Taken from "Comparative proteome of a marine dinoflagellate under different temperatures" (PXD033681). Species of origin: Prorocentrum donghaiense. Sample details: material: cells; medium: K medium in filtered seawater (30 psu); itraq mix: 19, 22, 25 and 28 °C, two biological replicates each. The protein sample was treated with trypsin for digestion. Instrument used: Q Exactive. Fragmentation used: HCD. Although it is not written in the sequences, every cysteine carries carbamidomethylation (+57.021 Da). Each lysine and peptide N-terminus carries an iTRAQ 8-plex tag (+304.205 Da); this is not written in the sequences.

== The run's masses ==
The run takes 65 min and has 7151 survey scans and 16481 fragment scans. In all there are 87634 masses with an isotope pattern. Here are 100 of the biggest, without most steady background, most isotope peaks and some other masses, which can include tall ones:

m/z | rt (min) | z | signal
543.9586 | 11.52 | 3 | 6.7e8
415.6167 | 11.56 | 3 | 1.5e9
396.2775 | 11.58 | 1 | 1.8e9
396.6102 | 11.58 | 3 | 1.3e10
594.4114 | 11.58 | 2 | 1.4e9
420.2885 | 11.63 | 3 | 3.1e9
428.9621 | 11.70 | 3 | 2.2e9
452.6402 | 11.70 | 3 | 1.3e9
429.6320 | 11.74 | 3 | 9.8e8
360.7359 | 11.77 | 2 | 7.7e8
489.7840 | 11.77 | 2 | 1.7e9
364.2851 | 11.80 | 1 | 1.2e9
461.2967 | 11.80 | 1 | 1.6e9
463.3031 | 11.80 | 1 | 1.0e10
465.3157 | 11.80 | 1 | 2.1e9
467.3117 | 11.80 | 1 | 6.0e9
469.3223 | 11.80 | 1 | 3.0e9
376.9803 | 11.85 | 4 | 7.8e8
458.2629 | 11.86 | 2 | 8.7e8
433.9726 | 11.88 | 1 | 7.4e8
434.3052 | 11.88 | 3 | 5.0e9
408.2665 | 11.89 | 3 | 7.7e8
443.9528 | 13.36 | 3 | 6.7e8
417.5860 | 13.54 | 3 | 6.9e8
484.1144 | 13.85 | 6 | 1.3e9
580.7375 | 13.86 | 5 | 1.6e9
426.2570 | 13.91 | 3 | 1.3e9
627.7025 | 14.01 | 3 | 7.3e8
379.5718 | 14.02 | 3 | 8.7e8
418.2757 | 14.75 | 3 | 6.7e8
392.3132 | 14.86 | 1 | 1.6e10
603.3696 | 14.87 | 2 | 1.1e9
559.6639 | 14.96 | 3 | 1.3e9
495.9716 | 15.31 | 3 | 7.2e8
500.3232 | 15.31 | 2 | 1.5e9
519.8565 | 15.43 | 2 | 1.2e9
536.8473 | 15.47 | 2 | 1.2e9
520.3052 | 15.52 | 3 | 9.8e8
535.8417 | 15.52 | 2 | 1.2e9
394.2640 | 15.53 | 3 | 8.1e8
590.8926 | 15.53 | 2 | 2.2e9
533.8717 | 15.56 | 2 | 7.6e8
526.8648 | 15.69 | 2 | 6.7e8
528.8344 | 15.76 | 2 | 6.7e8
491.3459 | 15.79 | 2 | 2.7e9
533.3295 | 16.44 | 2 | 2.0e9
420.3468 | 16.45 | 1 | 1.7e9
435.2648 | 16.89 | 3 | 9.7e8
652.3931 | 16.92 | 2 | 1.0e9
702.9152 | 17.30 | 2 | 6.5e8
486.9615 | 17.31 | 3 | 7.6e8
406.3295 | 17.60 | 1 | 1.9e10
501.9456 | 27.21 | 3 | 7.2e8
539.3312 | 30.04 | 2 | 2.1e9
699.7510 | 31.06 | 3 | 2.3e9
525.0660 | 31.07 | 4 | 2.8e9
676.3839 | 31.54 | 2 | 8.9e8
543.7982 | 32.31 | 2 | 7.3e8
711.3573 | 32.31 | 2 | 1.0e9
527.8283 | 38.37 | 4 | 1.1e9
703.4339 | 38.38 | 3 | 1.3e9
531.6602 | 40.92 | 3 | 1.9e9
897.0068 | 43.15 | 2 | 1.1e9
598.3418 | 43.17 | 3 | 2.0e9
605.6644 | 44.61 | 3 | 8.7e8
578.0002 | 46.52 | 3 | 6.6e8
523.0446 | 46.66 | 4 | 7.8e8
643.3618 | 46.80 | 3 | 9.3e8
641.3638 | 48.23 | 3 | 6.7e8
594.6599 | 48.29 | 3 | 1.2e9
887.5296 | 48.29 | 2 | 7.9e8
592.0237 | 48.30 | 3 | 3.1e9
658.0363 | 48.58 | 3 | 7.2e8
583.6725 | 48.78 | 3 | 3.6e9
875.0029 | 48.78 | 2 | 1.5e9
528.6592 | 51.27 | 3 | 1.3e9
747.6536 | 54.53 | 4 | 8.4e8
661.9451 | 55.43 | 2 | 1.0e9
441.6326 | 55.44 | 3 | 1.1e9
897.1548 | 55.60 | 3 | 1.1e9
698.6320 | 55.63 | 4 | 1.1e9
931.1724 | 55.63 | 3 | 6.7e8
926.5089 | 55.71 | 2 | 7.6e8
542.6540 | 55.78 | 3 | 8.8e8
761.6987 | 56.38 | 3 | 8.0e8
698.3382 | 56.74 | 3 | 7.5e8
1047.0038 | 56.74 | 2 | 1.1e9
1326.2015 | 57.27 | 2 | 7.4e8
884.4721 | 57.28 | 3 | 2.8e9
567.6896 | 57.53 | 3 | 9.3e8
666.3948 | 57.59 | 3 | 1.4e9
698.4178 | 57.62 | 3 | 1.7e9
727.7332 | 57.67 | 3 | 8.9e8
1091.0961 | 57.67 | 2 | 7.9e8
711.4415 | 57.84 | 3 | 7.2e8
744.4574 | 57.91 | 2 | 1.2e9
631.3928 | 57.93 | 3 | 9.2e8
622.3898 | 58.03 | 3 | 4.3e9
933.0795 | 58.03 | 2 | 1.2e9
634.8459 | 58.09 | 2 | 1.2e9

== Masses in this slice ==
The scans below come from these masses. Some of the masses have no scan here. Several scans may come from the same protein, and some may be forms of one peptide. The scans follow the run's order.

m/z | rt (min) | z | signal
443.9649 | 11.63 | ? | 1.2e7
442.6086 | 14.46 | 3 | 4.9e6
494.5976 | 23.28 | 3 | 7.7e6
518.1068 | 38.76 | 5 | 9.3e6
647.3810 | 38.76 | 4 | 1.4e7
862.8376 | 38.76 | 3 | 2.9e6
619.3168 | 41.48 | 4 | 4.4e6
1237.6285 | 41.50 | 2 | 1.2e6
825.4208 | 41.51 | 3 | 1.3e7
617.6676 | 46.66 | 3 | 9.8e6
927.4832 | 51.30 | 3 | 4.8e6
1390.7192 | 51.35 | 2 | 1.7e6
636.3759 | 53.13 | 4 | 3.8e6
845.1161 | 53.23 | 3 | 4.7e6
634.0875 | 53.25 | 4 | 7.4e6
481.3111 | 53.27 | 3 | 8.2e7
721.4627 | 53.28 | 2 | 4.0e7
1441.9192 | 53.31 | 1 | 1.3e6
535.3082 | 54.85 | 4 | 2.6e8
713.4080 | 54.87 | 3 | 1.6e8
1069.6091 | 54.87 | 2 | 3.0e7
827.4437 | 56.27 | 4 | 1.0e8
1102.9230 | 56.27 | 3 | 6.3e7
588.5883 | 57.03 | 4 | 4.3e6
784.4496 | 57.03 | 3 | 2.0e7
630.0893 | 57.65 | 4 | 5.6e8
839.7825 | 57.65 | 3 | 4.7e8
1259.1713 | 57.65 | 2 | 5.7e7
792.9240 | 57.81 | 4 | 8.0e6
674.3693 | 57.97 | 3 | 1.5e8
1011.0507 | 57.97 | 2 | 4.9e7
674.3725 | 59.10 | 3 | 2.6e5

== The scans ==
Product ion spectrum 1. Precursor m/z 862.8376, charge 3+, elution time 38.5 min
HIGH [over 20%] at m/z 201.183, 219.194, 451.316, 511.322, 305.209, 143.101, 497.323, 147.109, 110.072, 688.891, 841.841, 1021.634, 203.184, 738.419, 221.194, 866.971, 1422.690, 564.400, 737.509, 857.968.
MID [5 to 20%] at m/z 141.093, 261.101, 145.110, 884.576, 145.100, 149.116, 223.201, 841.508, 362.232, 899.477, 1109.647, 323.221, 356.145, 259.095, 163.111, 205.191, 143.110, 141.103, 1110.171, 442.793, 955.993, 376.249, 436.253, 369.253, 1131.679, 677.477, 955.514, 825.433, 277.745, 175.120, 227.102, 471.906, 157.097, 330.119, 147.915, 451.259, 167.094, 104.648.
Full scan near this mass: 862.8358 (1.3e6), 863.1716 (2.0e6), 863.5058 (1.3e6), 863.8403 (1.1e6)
Interpreted peaks: [(451.316, "y1"), (511.322, "b3²⁺"), (305.209, "intact tag"), (110.072, "imm. H"), (688.891, "b6²⁺"), (841.841, "parent-CH4SO³⁺ 13C"), (1021.634, "b3"), (738.419, "b7²⁺"), (564.400, "y2"), (737.509, "b1"), (884.576, "b2"), (841.508, "parent-CH4SO³⁺"), (356.145, "internal PEE"), (442.793, "b2²⁺"), (369.253, "b1²⁺"), (677.477, "y3"), (955.514, "b11²⁺")]
Leading candidate: KFHPEEVSSM[Oxidation]ILLK (99%)

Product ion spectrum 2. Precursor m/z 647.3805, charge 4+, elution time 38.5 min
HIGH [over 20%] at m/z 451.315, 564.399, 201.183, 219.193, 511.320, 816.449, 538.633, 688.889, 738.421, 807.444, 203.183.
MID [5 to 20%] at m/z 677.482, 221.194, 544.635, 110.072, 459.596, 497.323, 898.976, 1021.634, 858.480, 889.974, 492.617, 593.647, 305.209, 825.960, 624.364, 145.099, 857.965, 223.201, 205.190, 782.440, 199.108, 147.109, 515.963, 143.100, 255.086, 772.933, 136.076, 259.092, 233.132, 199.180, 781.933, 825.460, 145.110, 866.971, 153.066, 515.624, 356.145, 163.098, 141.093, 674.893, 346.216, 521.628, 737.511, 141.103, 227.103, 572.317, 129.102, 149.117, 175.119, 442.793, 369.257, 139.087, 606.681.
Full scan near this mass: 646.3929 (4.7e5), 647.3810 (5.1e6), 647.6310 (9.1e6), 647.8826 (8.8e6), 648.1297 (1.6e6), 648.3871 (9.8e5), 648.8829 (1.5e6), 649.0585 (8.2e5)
Same neutral mass as scan 1, at another charge and at about the same time. Shared peaks include that scan's b2²⁺, b3, b3²⁺, b6²⁺, b7²⁺, y1, y2 and y3.
Interpreted peaks: [(451.315, "y1"), (564.399, "y2"), (511.320, "b3²⁺"), (816.449, "b9-H2O²⁺"), (688.889, "b6²⁺"), (738.421, "b7²⁺"), (677.482, "y3"), (110.072, "imm. H"), (459.596, "b6³⁺"), (898.976, "b10²⁺"), (1021.634, "b3"), (889.974, "b10-H2O²⁺"), (492.617, "b7³⁺"), (305.209, "intact tag"), (825.960, "b9²⁺ 13C"), (624.364, "b5²⁺"), (782.440, "b8²⁺ 13C"), (199.108, "internal PE-CO"), (772.933, "b8-H2O²⁺"), (259.092, "internal EE"), (781.933, "b8²⁺"), (825.460, "b9²⁺"), (356.145, "internal PEE"), (521.628, "b8³⁺"), (737.511, "b1"), (227.103, "internal PE"), (442.793, "b2²⁺"), (369.257, "b1²⁺")]
Leading candidate: KFHPEEVSSM[Oxidation]ILLK (99%)

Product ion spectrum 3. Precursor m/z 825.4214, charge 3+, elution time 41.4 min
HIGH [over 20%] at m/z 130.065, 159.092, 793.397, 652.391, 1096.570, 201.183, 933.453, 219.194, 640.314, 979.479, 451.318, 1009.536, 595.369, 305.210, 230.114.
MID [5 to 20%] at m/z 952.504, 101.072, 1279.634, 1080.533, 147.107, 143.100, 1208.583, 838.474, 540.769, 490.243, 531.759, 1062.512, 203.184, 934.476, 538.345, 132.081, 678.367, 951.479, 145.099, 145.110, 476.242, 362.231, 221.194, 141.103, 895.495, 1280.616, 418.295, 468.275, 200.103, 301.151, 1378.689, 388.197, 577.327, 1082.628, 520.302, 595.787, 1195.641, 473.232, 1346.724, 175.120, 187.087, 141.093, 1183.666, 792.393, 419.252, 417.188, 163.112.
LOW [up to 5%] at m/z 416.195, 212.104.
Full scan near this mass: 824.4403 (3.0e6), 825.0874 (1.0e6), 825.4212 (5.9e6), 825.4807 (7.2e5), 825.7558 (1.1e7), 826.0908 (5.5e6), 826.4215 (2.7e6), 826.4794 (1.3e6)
Interpreted peaks: [(159.092, "imm. W"), (793.397, "b6"), (652.391, "y4"), (1096.570, "y9"), (979.479, "b7"), (451.318, "y1"), (1009.536, "y8"), (595.369, "y3"), (305.210, "intact tag"), (230.114, "internal TQ"), (952.504, "y7"), (101.072, "imm. Q"), (1279.634, "b10"), (1080.533, "b8"), (1208.583, "b9"), (838.474, "y5"), (1062.512, "b8-H2O"), (538.345, "y2"), (678.367, "b5"), (951.479, "a7"), (362.231, "b1"), (895.495, "y6"), (200.103, "internal QA"), (301.151, "internal TQA"), (1378.689, "b11"), (577.327, "b4"), (520.302, "b3"), (1195.641, "y10"), (419.252, "b2"), (416.195, "internal WTQ"), (212.104, "internal TQ-H2O")]
Leading candidate: GGTGTDWTQAVSGGGWGGSK (99%)

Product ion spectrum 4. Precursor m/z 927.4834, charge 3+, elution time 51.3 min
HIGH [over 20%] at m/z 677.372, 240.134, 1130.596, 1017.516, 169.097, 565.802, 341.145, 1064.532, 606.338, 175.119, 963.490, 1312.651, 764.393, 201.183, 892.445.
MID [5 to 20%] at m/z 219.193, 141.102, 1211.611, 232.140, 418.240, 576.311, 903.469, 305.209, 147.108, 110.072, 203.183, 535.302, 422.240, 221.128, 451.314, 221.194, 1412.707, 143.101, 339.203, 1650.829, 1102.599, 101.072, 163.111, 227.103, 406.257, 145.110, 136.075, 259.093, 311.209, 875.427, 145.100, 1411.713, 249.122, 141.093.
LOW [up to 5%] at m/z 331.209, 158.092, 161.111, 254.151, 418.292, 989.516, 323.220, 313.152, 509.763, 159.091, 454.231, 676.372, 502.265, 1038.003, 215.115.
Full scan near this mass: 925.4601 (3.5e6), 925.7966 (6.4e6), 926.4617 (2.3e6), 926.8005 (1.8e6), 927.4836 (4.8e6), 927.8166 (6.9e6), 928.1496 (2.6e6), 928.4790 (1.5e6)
Interpreted peaks: [(677.372, "b4"), (240.134, "internal AAP"), (1130.596, "b8"), (1017.516, "b7"), (169.097, "internal AP"), (341.145, "internal PEN"), (1064.532, "y11"), (606.338, "b3"), (175.119, "y1"), (963.490, "y10"), (1312.651, "y13"), (764.393, "y8"), (892.445, "y9"), (141.102, "internal AP-CO"), (1211.611, "y12"), (232.140, "y2"), (418.240, "y4"), (576.311, "y6"), (903.469, "b6"), (535.302, "b2"), (221.128, "internal TF-CO"), (1412.707, "y14 13C"), (339.203, "internal PAAV"), (1650.829, "y17"), (1102.599, "a8"), (101.072, "imm. Q"), (227.103, "internal PE"), (406.257, "b1"), (875.427, "y9-NH3"), (1411.713, "y14"), (249.122, "internal TF"), (331.209, "y3"), (158.092, "y1-NH3"), (989.516, "a7"), (454.231, "internal PENL"), (215.115, "y2-NH3")]
Leading candidate: TEAAPENLPAAVTFTAQSTSASVGR (99%)

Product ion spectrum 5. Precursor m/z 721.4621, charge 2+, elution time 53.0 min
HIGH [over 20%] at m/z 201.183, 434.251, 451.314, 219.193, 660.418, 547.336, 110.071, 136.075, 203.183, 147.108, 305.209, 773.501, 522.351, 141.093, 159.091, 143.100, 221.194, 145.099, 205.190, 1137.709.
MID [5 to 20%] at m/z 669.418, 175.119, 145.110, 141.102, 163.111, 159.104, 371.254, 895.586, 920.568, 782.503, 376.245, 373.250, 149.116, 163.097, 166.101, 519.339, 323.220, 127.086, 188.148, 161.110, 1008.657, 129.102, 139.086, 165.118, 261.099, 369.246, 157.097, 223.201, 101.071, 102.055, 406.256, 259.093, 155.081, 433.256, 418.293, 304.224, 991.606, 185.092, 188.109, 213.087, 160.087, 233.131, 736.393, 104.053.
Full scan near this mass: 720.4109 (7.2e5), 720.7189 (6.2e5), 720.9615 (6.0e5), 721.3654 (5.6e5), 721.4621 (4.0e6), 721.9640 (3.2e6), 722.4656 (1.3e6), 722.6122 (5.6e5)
Interpreted peaks: [(434.251, "b1"), (451.314, "y1"), (660.418, "b3"), (547.336, "b2"), (305.209, "intact tag"), (773.501, "b4"), (522.351, "y2"), (669.418, "y3"), (895.586, "y5"), (920.568, "b5"), (782.503, "y4"), (519.339, "a2"), (102.055, "imm. E"), (406.256, "a1"), (991.606, "b6")]
Leading candidate: EILLFAK (95%)

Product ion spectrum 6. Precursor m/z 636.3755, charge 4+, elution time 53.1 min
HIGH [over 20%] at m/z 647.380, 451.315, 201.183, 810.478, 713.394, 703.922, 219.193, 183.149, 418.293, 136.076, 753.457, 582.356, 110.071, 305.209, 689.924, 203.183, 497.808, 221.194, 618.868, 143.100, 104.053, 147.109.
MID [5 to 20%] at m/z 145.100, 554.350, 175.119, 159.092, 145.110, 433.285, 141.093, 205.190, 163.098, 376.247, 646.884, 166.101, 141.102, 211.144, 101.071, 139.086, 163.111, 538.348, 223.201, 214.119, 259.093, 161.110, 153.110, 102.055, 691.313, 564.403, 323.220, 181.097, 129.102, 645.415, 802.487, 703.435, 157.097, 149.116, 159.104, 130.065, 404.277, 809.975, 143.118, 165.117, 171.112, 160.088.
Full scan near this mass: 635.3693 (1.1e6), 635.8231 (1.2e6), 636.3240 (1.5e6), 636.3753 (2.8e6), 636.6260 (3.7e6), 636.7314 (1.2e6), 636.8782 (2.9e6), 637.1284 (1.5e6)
Interpreted peaks: [(647.380, "b6²⁺"), (451.315, "y1"), (810.478, "b9²⁺"), (713.394, "y3"), (703.922, "b7²⁺"), (753.457, "b8²⁺"), (582.356, "y2"), (305.209, "intact tag"), (497.808, "b3²⁺"), (618.868, "b5²⁺"), (104.053, "imm. M"), (554.350, "b4²⁺"), (433.285, "b2²⁺"), (101.071, "imm. Q"), (102.055, "imm. E")]
Leading candidate: QKELEGIVNPIMMK (99%)

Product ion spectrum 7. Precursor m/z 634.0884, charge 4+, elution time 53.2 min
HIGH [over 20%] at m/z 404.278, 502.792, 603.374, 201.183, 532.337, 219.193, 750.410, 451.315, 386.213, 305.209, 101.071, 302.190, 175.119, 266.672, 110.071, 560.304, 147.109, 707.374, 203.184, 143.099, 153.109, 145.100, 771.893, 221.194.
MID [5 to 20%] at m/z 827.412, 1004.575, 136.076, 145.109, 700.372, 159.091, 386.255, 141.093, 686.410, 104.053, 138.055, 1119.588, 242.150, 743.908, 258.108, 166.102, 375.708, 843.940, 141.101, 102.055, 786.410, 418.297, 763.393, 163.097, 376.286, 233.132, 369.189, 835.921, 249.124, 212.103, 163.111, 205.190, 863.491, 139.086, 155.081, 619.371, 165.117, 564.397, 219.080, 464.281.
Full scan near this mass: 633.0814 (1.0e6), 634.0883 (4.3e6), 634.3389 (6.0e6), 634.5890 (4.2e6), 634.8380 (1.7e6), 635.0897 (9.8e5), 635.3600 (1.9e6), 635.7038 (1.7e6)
Interpreted peaks: [(404.278, "b1"), (502.792, "y6²⁺"), (603.374, "b3"), (532.337, "b2"), (750.410, "b4"), (386.213, "y3"), (305.209, "intact tag"), (101.071, "imm. Q"), (175.119, "y1"), (560.304, "y7²⁺"), (707.374, "y9²⁺"), (771.893, "y10²⁺"), (827.412, "y11-NH3²⁺"), (1004.575, "y6"), (686.410, "b4-CH4SO"), (104.053, "imm. M"), (242.150, "internal IQ"), (258.108, "internal QE"), (102.055, "imm. E"), (376.286, "a1"), (369.189, "y3-NH3"), (835.921, "y11²⁺"), (249.124, "y4-H2O²⁺"), (212.103, "internal PN"), (863.491, "b5"), (619.371, "internal GKE"), (219.080, "internal AM[Oxidation]")]
Leading candidate: VQAM[Oxidation]IQEFFN[Deamidated]GKEPNR (99%)

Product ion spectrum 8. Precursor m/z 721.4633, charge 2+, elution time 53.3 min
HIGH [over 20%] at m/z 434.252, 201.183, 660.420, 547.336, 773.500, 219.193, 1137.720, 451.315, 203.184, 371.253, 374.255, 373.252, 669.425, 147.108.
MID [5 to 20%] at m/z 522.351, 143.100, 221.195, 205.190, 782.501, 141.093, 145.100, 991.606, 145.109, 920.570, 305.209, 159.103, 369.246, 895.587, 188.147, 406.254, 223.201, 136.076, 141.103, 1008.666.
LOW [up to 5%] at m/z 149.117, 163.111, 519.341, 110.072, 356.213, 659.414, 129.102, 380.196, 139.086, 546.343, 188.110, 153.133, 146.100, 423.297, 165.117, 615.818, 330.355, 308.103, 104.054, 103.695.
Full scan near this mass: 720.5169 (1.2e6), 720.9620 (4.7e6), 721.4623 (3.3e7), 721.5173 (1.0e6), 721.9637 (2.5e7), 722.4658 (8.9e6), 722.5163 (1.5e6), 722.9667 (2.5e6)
The same precursor as scan 5 and at about the same time. Shared peaks include scan 5's b4, b5, b6, y1, y2, y3, y4 and y5.
Interpreted peaks: [(434.252, "b1"), (660.420, "b3"), (547.336, "b2"), (773.500, "b4"), (451.315, "y1"), (669.425, "y3"), (522.351, "y2"), (782.501, "y4"), (991.606, "b6"), (920.570, "b5"), (305.209, "intact tag"), (895.587, "y5"), (406.254, "a1"), (1008.666, "y6"), (519.341, "a2")]
Leading candidate: EILLFAK (95%)

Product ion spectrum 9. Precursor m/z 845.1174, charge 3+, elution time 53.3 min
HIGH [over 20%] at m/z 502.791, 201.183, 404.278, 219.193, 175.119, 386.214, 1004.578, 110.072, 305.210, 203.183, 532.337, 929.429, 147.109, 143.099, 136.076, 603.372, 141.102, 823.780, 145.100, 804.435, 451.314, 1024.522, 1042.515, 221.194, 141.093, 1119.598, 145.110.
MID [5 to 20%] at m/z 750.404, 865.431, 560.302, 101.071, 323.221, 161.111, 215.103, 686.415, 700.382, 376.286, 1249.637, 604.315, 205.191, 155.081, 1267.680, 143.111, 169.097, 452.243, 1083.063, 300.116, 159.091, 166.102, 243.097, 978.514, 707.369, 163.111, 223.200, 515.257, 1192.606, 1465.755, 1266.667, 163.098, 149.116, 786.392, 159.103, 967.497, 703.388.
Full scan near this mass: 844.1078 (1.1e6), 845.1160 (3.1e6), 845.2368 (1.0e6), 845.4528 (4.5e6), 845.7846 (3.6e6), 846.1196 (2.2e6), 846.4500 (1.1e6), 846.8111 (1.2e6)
Same neutral mass as scan 7, in a different charge state and at about the same time. Recurring here: that scan's b3, b4, y1, y3, y6, y6²⁺, y7²⁺ and y9²⁺.
Interpreted peaks: [(502.791, "y6²⁺"), (404.278, "b1"), (175.119, "y1"), (386.214, "y3"), (1004.578, "y6"), (305.210, "intact tag"), (532.337, "b2"), (603.372, "b3"), (823.780, "parent-CH4SO³⁺"), (1119.598, "y7"), (750.404, "b4"), (560.302, "y7²⁺"), (101.071, "imm. Q"), (686.415, "b4-CH4SO"), (376.286, "a1"), (1249.637, "b8-H2O"), (1267.680, "b8"), (707.369, "y9²⁺"), (515.257, "y4"), (1465.755, "b10-CH4SO"), (1266.667, "y8")]
Leading candidate: VQAM[Oxidation]IQEFFN[Deamidated]GKEPNR (99%)

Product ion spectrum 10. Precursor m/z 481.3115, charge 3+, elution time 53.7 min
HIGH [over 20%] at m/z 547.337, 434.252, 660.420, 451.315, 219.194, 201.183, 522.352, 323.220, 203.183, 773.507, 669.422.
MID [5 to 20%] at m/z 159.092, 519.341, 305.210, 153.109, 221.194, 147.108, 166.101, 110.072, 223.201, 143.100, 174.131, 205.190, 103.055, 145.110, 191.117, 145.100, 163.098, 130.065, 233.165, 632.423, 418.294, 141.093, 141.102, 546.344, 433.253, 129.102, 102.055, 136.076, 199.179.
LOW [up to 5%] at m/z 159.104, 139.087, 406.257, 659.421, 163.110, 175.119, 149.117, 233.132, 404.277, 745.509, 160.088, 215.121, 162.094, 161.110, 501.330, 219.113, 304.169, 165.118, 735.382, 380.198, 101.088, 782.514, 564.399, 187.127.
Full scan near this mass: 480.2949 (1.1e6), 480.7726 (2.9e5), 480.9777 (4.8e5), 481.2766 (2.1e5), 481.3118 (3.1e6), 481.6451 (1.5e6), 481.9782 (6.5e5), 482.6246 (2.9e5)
Same neutral mass as scan 8, at another charge and at about the same time. Recurring here: that scan's b1, b2, b3, b4, y1, y2, y3 and y4.
Interpreted peaks: [(547.337, "b2"), (434.252, "b1"), (660.420, "b3"), (451.315, "y1"), (522.352, "y2"), (773.507, "b4"), (669.422, "y3"), (519.341, "a2"), (305.210, "intact tag"), (191.117, "internal FA-CO"), (632.423, "a3"), (102.055, "imm. E"), (406.257, "a1"), (745.509, "a4"), (219.113, "internal FA"), (782.514, "y4")]
Leading candidate: EILLFAK (95%)

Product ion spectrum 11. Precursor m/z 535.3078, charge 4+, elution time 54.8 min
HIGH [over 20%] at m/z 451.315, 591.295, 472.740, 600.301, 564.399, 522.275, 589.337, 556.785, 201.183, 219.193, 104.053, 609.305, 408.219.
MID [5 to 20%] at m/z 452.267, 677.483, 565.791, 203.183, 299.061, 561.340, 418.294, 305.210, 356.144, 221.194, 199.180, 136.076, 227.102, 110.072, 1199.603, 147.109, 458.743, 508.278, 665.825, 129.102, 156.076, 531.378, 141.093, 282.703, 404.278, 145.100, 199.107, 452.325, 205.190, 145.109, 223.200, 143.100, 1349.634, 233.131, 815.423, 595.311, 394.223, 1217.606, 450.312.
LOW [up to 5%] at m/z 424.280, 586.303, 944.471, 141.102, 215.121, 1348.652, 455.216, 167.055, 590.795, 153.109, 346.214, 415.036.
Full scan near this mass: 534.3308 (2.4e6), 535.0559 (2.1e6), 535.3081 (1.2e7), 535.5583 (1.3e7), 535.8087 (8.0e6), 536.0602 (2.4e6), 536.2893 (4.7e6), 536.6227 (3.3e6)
Relative to scan 1, the neutral mass is about 448.29 Da lighter. Recurring here: that scan's y1, y2 and y3.
Interpreted peaks: [(451.315, "y1"), (472.740, "b5²⁺"), (600.301, "b8-H2O²⁺"), (564.399, "y2"), (522.275, "b6²⁺"), (589.337, "b2"), (556.785, "b7-H2O²⁺"), (104.053, "imm. M"), (609.305, "b8²⁺"), (408.219, "b4²⁺"), (677.483, "y3"), (565.791, "b7²⁺"), (561.340, "a2"), (305.210, "intact tag"), (356.144, "internal PEE"), (227.102, "internal PE"), (110.072, "imm. H"), (1199.603, "b8-H2O"), (665.825, "b9-H2O²⁺"), (282.703, "y2²⁺"), (199.107, "internal PE-CO"), (1217.606, "b8"), (424.280, "a1"), (944.471, "b5"), (1348.652, "b9")]
Leading candidate: FHPEEVSSMILLK (99%)

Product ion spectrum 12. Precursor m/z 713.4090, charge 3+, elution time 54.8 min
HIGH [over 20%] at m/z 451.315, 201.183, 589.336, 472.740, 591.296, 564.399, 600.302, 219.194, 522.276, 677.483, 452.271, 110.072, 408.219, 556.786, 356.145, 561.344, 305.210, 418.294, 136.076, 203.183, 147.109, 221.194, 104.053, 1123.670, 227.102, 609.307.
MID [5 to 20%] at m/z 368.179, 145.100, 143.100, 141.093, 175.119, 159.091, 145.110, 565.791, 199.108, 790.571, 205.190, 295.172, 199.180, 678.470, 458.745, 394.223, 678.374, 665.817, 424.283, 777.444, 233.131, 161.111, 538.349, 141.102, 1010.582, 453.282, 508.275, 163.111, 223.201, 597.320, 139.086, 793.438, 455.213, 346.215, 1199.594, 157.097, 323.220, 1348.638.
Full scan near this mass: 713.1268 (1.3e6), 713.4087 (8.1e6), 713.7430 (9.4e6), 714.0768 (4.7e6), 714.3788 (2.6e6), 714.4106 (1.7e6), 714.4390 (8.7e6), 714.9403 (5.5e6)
The same neutral mass as scan 11, at another charge and at about the same time. The peaks in common include scan 11's b5²⁺, b6²⁺, b7²⁺, b8²⁺, b9, y1, y2 and y3.
Interpreted peaks: [(451.315, "y1"), (589.336, "b2"), (472.740, "b5²⁺"), (564.399, "y2"), (600.302, "b8-H2O²⁺"), (522.276, "b6²⁺"), (677.483, "y3"), (110.072, "imm. H"), (408.219, "b4²⁺"), (556.786, "b7-H2O²⁺"), (356.145, "internal PEE"), (561.344, "a2"), (305.210, "intact tag"), (104.053, "imm. M"), (227.102, "internal PE"), (609.307, "b8²⁺"), (565.791, "b7²⁺"), (199.108, "internal PE-CO"), (790.571, "y4"), (295.172, "b2²⁺"), (665.817, "b9-H2O²⁺"), (424.283, "a1"), (455.213, "internal PEEV"), (1199.594, "b8-H2O"), (1348.638, "b9")]
Leading candidate: FHPEEVSSMILLK (99%)

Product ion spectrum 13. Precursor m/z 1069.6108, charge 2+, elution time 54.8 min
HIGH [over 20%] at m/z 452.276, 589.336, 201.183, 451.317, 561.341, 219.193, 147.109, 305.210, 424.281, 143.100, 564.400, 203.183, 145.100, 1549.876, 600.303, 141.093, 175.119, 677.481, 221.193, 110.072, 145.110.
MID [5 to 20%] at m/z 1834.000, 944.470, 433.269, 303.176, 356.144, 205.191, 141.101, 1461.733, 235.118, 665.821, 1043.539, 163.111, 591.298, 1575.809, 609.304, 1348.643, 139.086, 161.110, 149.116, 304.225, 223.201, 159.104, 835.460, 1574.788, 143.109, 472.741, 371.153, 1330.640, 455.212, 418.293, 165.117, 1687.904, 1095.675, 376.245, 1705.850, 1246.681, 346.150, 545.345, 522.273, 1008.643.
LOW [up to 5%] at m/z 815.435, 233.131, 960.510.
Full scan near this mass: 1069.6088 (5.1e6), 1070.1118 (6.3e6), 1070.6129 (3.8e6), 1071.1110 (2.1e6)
Same neutral mass as scan 12, at another charge and at about the same time. Shared peaks include that scan's b2, b6²⁺, b8²⁺, b9, y1, y2 and y3.
Interpreted peaks: [(452.276, "b1"), (589.336, "b2"), (451.317, "y1"), (561.341, "a2"), (305.210, "intact tag"), (424.281, "a1"), (564.400, "y2"), (1549.876, "y11"), (600.303, "b8-H2O²⁺"), (677.481, "y3"), (110.072, "imm. H"), (944.470, "b5"), (356.144, "internal PEE"), (1461.733, "b10"), (235.118, "internal HP"), (665.821, "b9-H2O²⁺"), (1043.539, "b6"), (609.304, "b8²⁺"), (1348.643, "b9"), (1574.788, "b11"), (1330.640, "b9-H2O"), (455.212, "internal PEEV"), (1687.904, "b12"), (1095.675, "y7"), (522.273, "b6²⁺"), (1008.643, "y6"), (815.435, "b4")]
Leading candidate: FHPEEVSSMILLK (99%)

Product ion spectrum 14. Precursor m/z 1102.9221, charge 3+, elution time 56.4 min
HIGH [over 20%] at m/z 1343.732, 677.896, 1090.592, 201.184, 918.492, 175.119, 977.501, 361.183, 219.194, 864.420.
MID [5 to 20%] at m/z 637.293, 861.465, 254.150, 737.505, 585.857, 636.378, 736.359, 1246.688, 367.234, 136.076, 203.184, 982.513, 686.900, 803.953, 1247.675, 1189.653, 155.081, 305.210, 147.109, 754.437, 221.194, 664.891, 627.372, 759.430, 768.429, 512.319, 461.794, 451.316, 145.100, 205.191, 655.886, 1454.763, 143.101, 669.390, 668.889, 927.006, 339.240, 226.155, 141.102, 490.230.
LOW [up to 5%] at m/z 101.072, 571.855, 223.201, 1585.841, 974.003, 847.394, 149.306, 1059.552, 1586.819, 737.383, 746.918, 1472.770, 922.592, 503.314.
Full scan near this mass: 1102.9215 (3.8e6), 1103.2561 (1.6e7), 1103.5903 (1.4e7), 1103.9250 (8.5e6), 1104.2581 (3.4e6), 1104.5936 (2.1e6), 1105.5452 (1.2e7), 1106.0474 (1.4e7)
Interpreted peaks: [(1343.732, "y12"), (677.896, "b7-H2O²⁺"), (1090.592, "y9"), (918.492, "b11²⁺"), (175.119, "y1"), (977.501, "y8"), (361.183, "y3"), (864.420, "y7"), (637.293, "y5"), (861.465, "b10²⁺"), (254.150, "internal PGV"), (737.505, "b1"), (585.857, "b5²⁺"), (636.378, "b6²⁺"), (736.359, "y6"), (1246.688, "y11"), (367.234, "internal PGVL"), (136.076, "imm. Y"), (982.513, "b12²⁺"), (686.900, "b7²⁺"), (803.953, "b9²⁺"), (1189.653, "y10"), (155.081, "internal PG"), (305.210, "intact tag"), (627.372, "b6-H2O²⁺"), (759.430, "b8-H2O²⁺"), (768.429, "b8²⁺"), (512.319, "b4²⁺"), (461.794, "b3²⁺"), (1454.763, "y13-NH3"), (490.230, "y4"), (101.072, "imm. Q"), (1585.841, "y14"), (974.003, "b12-NH3²⁺"), (847.394, "y7-NH3"), (1059.552, "b14²⁺"), (922.592, "b3"), (503.314, "b4-H2O²⁺")]
Leading candidate: KGQTFTTYADNQPGVLIQVFEGER (99%)

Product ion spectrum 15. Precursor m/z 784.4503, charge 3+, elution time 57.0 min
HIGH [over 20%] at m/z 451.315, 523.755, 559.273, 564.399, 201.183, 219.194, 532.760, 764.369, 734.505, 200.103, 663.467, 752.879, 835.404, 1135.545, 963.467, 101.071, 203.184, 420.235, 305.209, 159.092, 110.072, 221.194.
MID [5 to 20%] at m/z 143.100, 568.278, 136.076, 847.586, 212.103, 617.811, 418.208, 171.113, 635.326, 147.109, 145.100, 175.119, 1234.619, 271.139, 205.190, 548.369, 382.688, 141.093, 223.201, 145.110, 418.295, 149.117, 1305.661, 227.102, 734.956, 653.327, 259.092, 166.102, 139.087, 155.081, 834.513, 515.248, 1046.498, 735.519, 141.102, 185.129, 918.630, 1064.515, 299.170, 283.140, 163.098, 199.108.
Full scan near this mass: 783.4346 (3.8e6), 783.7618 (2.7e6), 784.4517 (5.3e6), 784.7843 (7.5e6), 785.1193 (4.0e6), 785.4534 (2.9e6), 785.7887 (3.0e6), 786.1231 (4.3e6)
Interpreted peaks: [(451.315, "y1"), (564.399, "y2"), (764.369, "b4"), (734.505, "y4"), (663.467, "y3"), (835.404, "b5"), (1135.545, "b8"), (963.467, "b6"), (101.071, "imm. Q"), (420.235, "b1"), (305.209, "intact tag"), (847.586, "y5"), (635.326, "b3"), (1234.619, "b9"), (271.139, "internal AQA"), (1305.661, "b10"), (1046.498, "b7-H2O"), (918.630, "y6"), (1064.515, "b7"), (299.170, "internal VAQ")]
Leading candidate: DSQEAQTAVAQALAVLK (99%)

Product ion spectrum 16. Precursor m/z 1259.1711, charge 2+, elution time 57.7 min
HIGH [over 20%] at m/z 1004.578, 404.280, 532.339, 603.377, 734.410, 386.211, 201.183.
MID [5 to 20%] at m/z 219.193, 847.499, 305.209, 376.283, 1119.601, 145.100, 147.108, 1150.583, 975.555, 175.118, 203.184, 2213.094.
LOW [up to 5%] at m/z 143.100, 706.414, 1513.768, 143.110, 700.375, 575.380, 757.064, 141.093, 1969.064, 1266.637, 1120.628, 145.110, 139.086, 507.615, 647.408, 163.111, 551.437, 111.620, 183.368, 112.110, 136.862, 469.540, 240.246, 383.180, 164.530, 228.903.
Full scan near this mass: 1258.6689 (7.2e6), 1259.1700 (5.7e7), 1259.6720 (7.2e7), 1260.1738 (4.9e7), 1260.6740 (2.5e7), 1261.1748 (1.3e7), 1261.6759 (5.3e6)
Against scan 7, the neutral mass is about 16.00 Da lighter. Shared peaks include that scan's b1, b2, b3, y1, y3 and y6. Shifted by that mass: that scan's b4 to 734.410, b5 to 847.499.
Interpreted peaks: [(1004.578, "y6"), (404.280, "b1"), (532.339, "b2"), (603.377, "b3"), (734.410, "b4"), (386.211, "y3"), (847.499, "b5"), (376.283, "a1"), (1119.601, "y7"), (975.555, "b6"), (175.118, "y1"), (1513.768, "b10"), (575.380, "a3")]
Leading candidate: VQAMIQEFFN[Deamidated]GKEPNR (90%)

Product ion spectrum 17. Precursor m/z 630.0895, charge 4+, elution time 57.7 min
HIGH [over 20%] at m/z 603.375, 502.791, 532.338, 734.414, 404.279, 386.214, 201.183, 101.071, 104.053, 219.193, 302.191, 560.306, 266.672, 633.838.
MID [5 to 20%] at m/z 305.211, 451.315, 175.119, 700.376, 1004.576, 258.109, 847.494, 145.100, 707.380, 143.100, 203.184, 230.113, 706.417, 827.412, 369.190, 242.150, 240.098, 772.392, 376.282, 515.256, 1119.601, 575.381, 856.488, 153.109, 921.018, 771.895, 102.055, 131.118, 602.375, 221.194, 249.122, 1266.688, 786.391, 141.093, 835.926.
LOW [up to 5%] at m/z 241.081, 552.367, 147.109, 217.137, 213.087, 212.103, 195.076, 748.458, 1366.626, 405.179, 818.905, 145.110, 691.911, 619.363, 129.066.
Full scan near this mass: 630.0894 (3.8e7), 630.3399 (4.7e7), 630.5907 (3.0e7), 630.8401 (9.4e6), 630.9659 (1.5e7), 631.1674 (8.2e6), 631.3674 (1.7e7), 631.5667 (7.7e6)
The same neutral mass as scan 16, at another charge and at about the same time. The peaks in common include that scan's b2, b3, b4, b5, y1, y3, y6 and y7.
Interpreted peaks: [(603.375, "b3"), (502.791, "y6²⁺"), (532.338, "b2"), (734.414, "b4"), (404.279, "b1"), (386.214, "y3"), (101.071, "imm. Q"), (104.053, "imm. M"), (560.306, "y7²⁺"), (633.838, "y8²⁺"), (305.211, "intact tag"), (175.119, "y1"), (1004.576, "y6"), (258.109, "internal QE"), (847.494, "b5"), (707.380, "y9²⁺"), (230.113, "internal QE-CO"), (706.417, "a4"), (827.412, "y11-NH3²⁺"), (369.190, "y3-NH3"), (242.150, "internal IQ"), (240.098, "internal QE-H2O"), (772.392, "y10²⁺ 13C"), (376.282, "a1"), (515.256, "y4"), (1119.601, "y7"), (575.381, "a3"), (771.895, "y10²⁺"), (102.055, "imm. E"), (249.122, "y4-H2O²⁺"), (835.926, "y11²⁺"), (212.103, "internal PN"), (405.179, "internal QEF")]
Leading candidate: VQAMIQEFFN[Deamidated]GKEPNR (99%)

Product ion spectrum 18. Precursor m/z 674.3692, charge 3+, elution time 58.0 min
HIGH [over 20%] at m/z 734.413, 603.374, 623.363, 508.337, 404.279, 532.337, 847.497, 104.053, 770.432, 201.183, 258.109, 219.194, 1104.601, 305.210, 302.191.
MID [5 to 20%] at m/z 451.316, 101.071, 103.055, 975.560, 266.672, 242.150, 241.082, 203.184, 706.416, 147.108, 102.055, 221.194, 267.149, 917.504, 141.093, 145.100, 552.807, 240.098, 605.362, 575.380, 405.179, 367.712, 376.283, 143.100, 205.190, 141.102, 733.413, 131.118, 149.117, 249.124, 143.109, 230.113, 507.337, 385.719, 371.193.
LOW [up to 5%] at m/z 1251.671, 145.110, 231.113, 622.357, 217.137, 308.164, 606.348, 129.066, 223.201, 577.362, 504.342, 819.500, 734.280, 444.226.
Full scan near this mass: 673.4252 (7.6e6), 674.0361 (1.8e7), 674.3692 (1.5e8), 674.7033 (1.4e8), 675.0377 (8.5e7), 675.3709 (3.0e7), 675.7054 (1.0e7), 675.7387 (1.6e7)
Relative to scan 16, this peptide measures about 496.24 Da lighter. Shared peaks include that scan's b1, b2, b3, b4, b5 and b6. Moved by the same mass: that scan's y6 to 508.337 (y2 here), y7 to 623.363 (y3 here).
Interpreted peaks: [(734.413, "b4"), (603.374, "b3"), (623.363, "y3"), (508.337, "y2"), (404.279, "b1"), (532.337, "b2"), (847.497, "b5"), (104.053, "imm. M"), (770.432, "y4"), (258.109, "internal QE"), (1104.601, "b7"), (305.210, "intact tag"), (451.316, "y1"), (101.071, "imm. Q"), (975.560, "b6"), (242.150, "internal IQ"), (706.416, "a4"), (102.055, "imm. E"), (917.504, "y5"), (240.098, "internal QE-H2O"), (575.380, "a3"), (376.283, "a1"), (230.113, "internal QE-CO"), (385.719, "y4²⁺"), (371.193, "internal IQE"), (1251.671, "b8"), (504.342, "a2"), (819.500, "a5"), (444.226, "internal QAMI")]
Leading candidate: VQAMIQEFFN[Deamidated]GK (99%)

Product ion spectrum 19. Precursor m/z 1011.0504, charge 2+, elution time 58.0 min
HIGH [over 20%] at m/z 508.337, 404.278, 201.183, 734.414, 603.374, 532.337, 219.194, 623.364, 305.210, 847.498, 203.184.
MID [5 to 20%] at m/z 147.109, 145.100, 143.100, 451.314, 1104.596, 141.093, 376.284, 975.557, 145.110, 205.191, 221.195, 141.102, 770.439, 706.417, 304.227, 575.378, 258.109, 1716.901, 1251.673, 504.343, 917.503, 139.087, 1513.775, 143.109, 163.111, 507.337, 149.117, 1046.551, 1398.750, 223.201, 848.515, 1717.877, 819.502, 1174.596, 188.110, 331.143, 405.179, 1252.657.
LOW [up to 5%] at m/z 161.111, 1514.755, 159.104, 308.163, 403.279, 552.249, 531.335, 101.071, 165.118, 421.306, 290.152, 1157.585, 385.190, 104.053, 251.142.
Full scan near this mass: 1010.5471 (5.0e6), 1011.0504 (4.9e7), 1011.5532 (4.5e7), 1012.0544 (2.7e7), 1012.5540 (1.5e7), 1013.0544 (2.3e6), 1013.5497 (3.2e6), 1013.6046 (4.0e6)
Same neutral mass as scan 18, at another charge and at about the same time. Recurring here: scan 18's b6, b7, b8, y1, y2, y3, y4 and y5.
Interpreted peaks: [(508.337, "y2"), (404.278, "b1"), (734.414, "b4"), (603.374, "b3"), (532.337, "b2"), (623.364, "y3"), (305.210, "intact tag"), (847.498, "b5"), (451.314, "y1"), (1104.596, "b7"), (376.284, "a1"), (975.557, "b6"), (770.439, "y4"), (706.417, "a4"), (575.378, "a3"), (258.109, "internal QE"), (1251.673, "b8"), (504.343, "a2"), (917.503, "y5"), (1513.775, "b10"), (1046.551, "y6"), (1398.750, "b9"), (819.502, "a5"), (1174.596, "y7"), (331.143, "internal QAM"), (101.071, "imm. Q"), (1157.585, "y7-NH3"), (104.053, "imm. M")]
Leading candidate: VQAMIQEFFN[Deamidated]GK (99%)

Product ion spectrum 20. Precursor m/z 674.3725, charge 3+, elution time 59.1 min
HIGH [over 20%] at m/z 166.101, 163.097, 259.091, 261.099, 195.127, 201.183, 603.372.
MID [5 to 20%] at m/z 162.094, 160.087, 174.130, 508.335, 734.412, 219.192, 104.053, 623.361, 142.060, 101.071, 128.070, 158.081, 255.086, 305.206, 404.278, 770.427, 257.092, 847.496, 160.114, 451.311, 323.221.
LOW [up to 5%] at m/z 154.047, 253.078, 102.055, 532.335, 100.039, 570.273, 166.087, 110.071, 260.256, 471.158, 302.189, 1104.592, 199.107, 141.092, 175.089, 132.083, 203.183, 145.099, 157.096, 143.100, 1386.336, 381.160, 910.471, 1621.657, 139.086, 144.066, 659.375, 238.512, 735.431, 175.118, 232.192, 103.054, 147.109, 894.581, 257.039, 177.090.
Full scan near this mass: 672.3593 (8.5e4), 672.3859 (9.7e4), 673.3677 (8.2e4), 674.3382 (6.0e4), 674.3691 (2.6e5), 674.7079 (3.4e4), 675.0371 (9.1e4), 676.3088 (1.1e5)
Same neutral mass as scan 19, at another charge. Shared peaks include scan 19's b3, b4, b5, b7, y1, y2, y3 and y4.
Interpreted peaks: [(603.372, "b3"), (508.335, "y2"), (734.412, "b4"), (104.053, "imm. M"), (623.361, "y3"), (101.071, "imm. Q"), (404.278, "b1"), (770.427, "y4"), (847.496, "b5"), (451.311, "y1"), (102.055, "imm. E"), (532.335, "b2"), (1104.592, "b7")]
Leading candidate: VQAMIQEFFN[Deamidated]GK (90%)

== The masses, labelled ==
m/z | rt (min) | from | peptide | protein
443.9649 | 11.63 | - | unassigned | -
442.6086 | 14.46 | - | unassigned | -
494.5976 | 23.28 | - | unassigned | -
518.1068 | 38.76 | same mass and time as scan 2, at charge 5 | KFHPEEVSSM[Oxidation]ILLK | Heat shock protein 70 (A0ABN9S5Q2)
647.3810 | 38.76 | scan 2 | KFHPEEVSSM[Oxidation]ILLK | Heat shock protein 70 (A0ABN9S5Q2)
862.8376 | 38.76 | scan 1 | KFHPEEVSSM[Oxidation]ILLK | Heat shock protein 70 (A0ABN9S5Q2)
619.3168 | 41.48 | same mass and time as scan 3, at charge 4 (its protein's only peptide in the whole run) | GGTGTDWTQAVSGGGWGGSK | Uncharacterized protein (A0ABN9RD80) (rests on one peptide)
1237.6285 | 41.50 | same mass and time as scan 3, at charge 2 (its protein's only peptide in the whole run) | GGTGTDWTQAVSGGGWGGSK | Uncharacterized protein (A0ABN9RD80) (rests on one peptide)
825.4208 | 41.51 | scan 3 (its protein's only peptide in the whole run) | GGTGTDWTQAVSGGGWGGSK | Uncharacterized protein (A0ABN9RD80) (rests on one peptide)
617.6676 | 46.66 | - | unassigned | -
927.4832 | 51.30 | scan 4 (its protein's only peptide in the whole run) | TEAAPENLPAAVTFTAQSTSASVGR | FHA domain-containing protein (A0ABN9VE07) (rests on one peptide)
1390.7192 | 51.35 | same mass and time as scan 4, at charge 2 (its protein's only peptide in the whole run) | TEAAPENLPAAVTFTAQSTSASVGR | FHA domain-containing protein (A0ABN9VE07) (rests on one peptide)
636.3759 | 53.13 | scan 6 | QKELEGIVNPIMMK | Heat shock protein 70 (A0ABN9S5Q2)
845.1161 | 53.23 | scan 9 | VQAM[Oxidation]IQEFFN[Deamidated]GKEPNR | Heat shock protein 70 (A0ABN9S5Q2)
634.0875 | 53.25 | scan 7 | VQAM[Oxidation]IQEFFN[Deamidated]GKEPNR | Heat shock protein 70 (A0ABN9S5Q2)
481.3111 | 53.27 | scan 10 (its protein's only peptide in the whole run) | EILLFAK | Uncharacterized protein (A0ABN9TV18) (rests on one peptide)
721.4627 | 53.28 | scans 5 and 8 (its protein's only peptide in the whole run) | EILLFAK | Uncharacterized protein (A0ABN9TV18) (rests on one peptide)
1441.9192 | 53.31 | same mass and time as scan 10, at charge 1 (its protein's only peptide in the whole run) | EILLFAK | Uncharacterized protein (A0ABN9TV18) (rests on one peptide)
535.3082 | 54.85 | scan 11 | FHPEEVSSMILLK | Heat shock protein 70 (A0ABN9S5Q2)
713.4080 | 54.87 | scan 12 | FHPEEVSSMILLK | Heat shock protein 70 (A0ABN9S5Q2)
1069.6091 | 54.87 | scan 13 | FHPEEVSSMILLK | Heat shock protein 70 (A0ABN9S5Q2)
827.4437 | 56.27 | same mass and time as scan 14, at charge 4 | KGQTFTTYADNQPGVLIQVFEGER | Heat shock protein 70 (A0ABN9S5Q2)
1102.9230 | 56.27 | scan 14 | KGQTFTTYADNQPGVLIQVFEGER | Heat shock protein 70 (A0ABN9S5Q2)
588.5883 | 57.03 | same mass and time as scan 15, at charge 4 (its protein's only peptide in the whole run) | DSQEAQTAVAQALAVLK | Uncharacterized protein (A0ABN9WQA5) (rests on one peptide)
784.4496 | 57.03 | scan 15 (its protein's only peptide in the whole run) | DSQEAQTAVAQALAVLK | Uncharacterized protein (A0ABN9WQA5) (rests on one peptide)
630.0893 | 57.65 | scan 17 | VQAMIQEFFN[Deamidated]GKEPNR | Heat shock protein 70 (A0ABN9S5Q2)
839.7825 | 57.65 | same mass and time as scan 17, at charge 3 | VQAMIQEFFN[Deamidated]GKEPNR | Heat shock protein 70 (A0ABN9S5Q2)
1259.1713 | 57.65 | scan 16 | VQAMIQEFFN[Deamidated]GKEPNR | Heat shock protein 70 (A0ABN9S5Q2)
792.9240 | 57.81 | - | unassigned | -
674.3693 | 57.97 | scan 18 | VQAMIQEFFN[Deamidated]GK | Heat shock protein 70 (A0ABN9S5Q2)
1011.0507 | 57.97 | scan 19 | VQAMIQEFFN[Deamidated]GK | Heat shock protein 70 (A0ABN9S5Q2)
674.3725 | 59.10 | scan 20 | VQAMIQEFFN[Deamidated]GK | Heat shock protein 70 (A0ABN9S5Q2)

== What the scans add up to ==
- Scans 1, 2, 6, 7, 9, 11, 12, 13, 14, 16, 17, 18, 19 and 20: 6 peptides of Heat shock protein 70 (PCOR1329_LOCUS26384, A0ABN9S5Q2, Prorocentrum cordatum). These scans cover residues 149-162, 383-398, 461-484 and 633-646 of its 681 residues.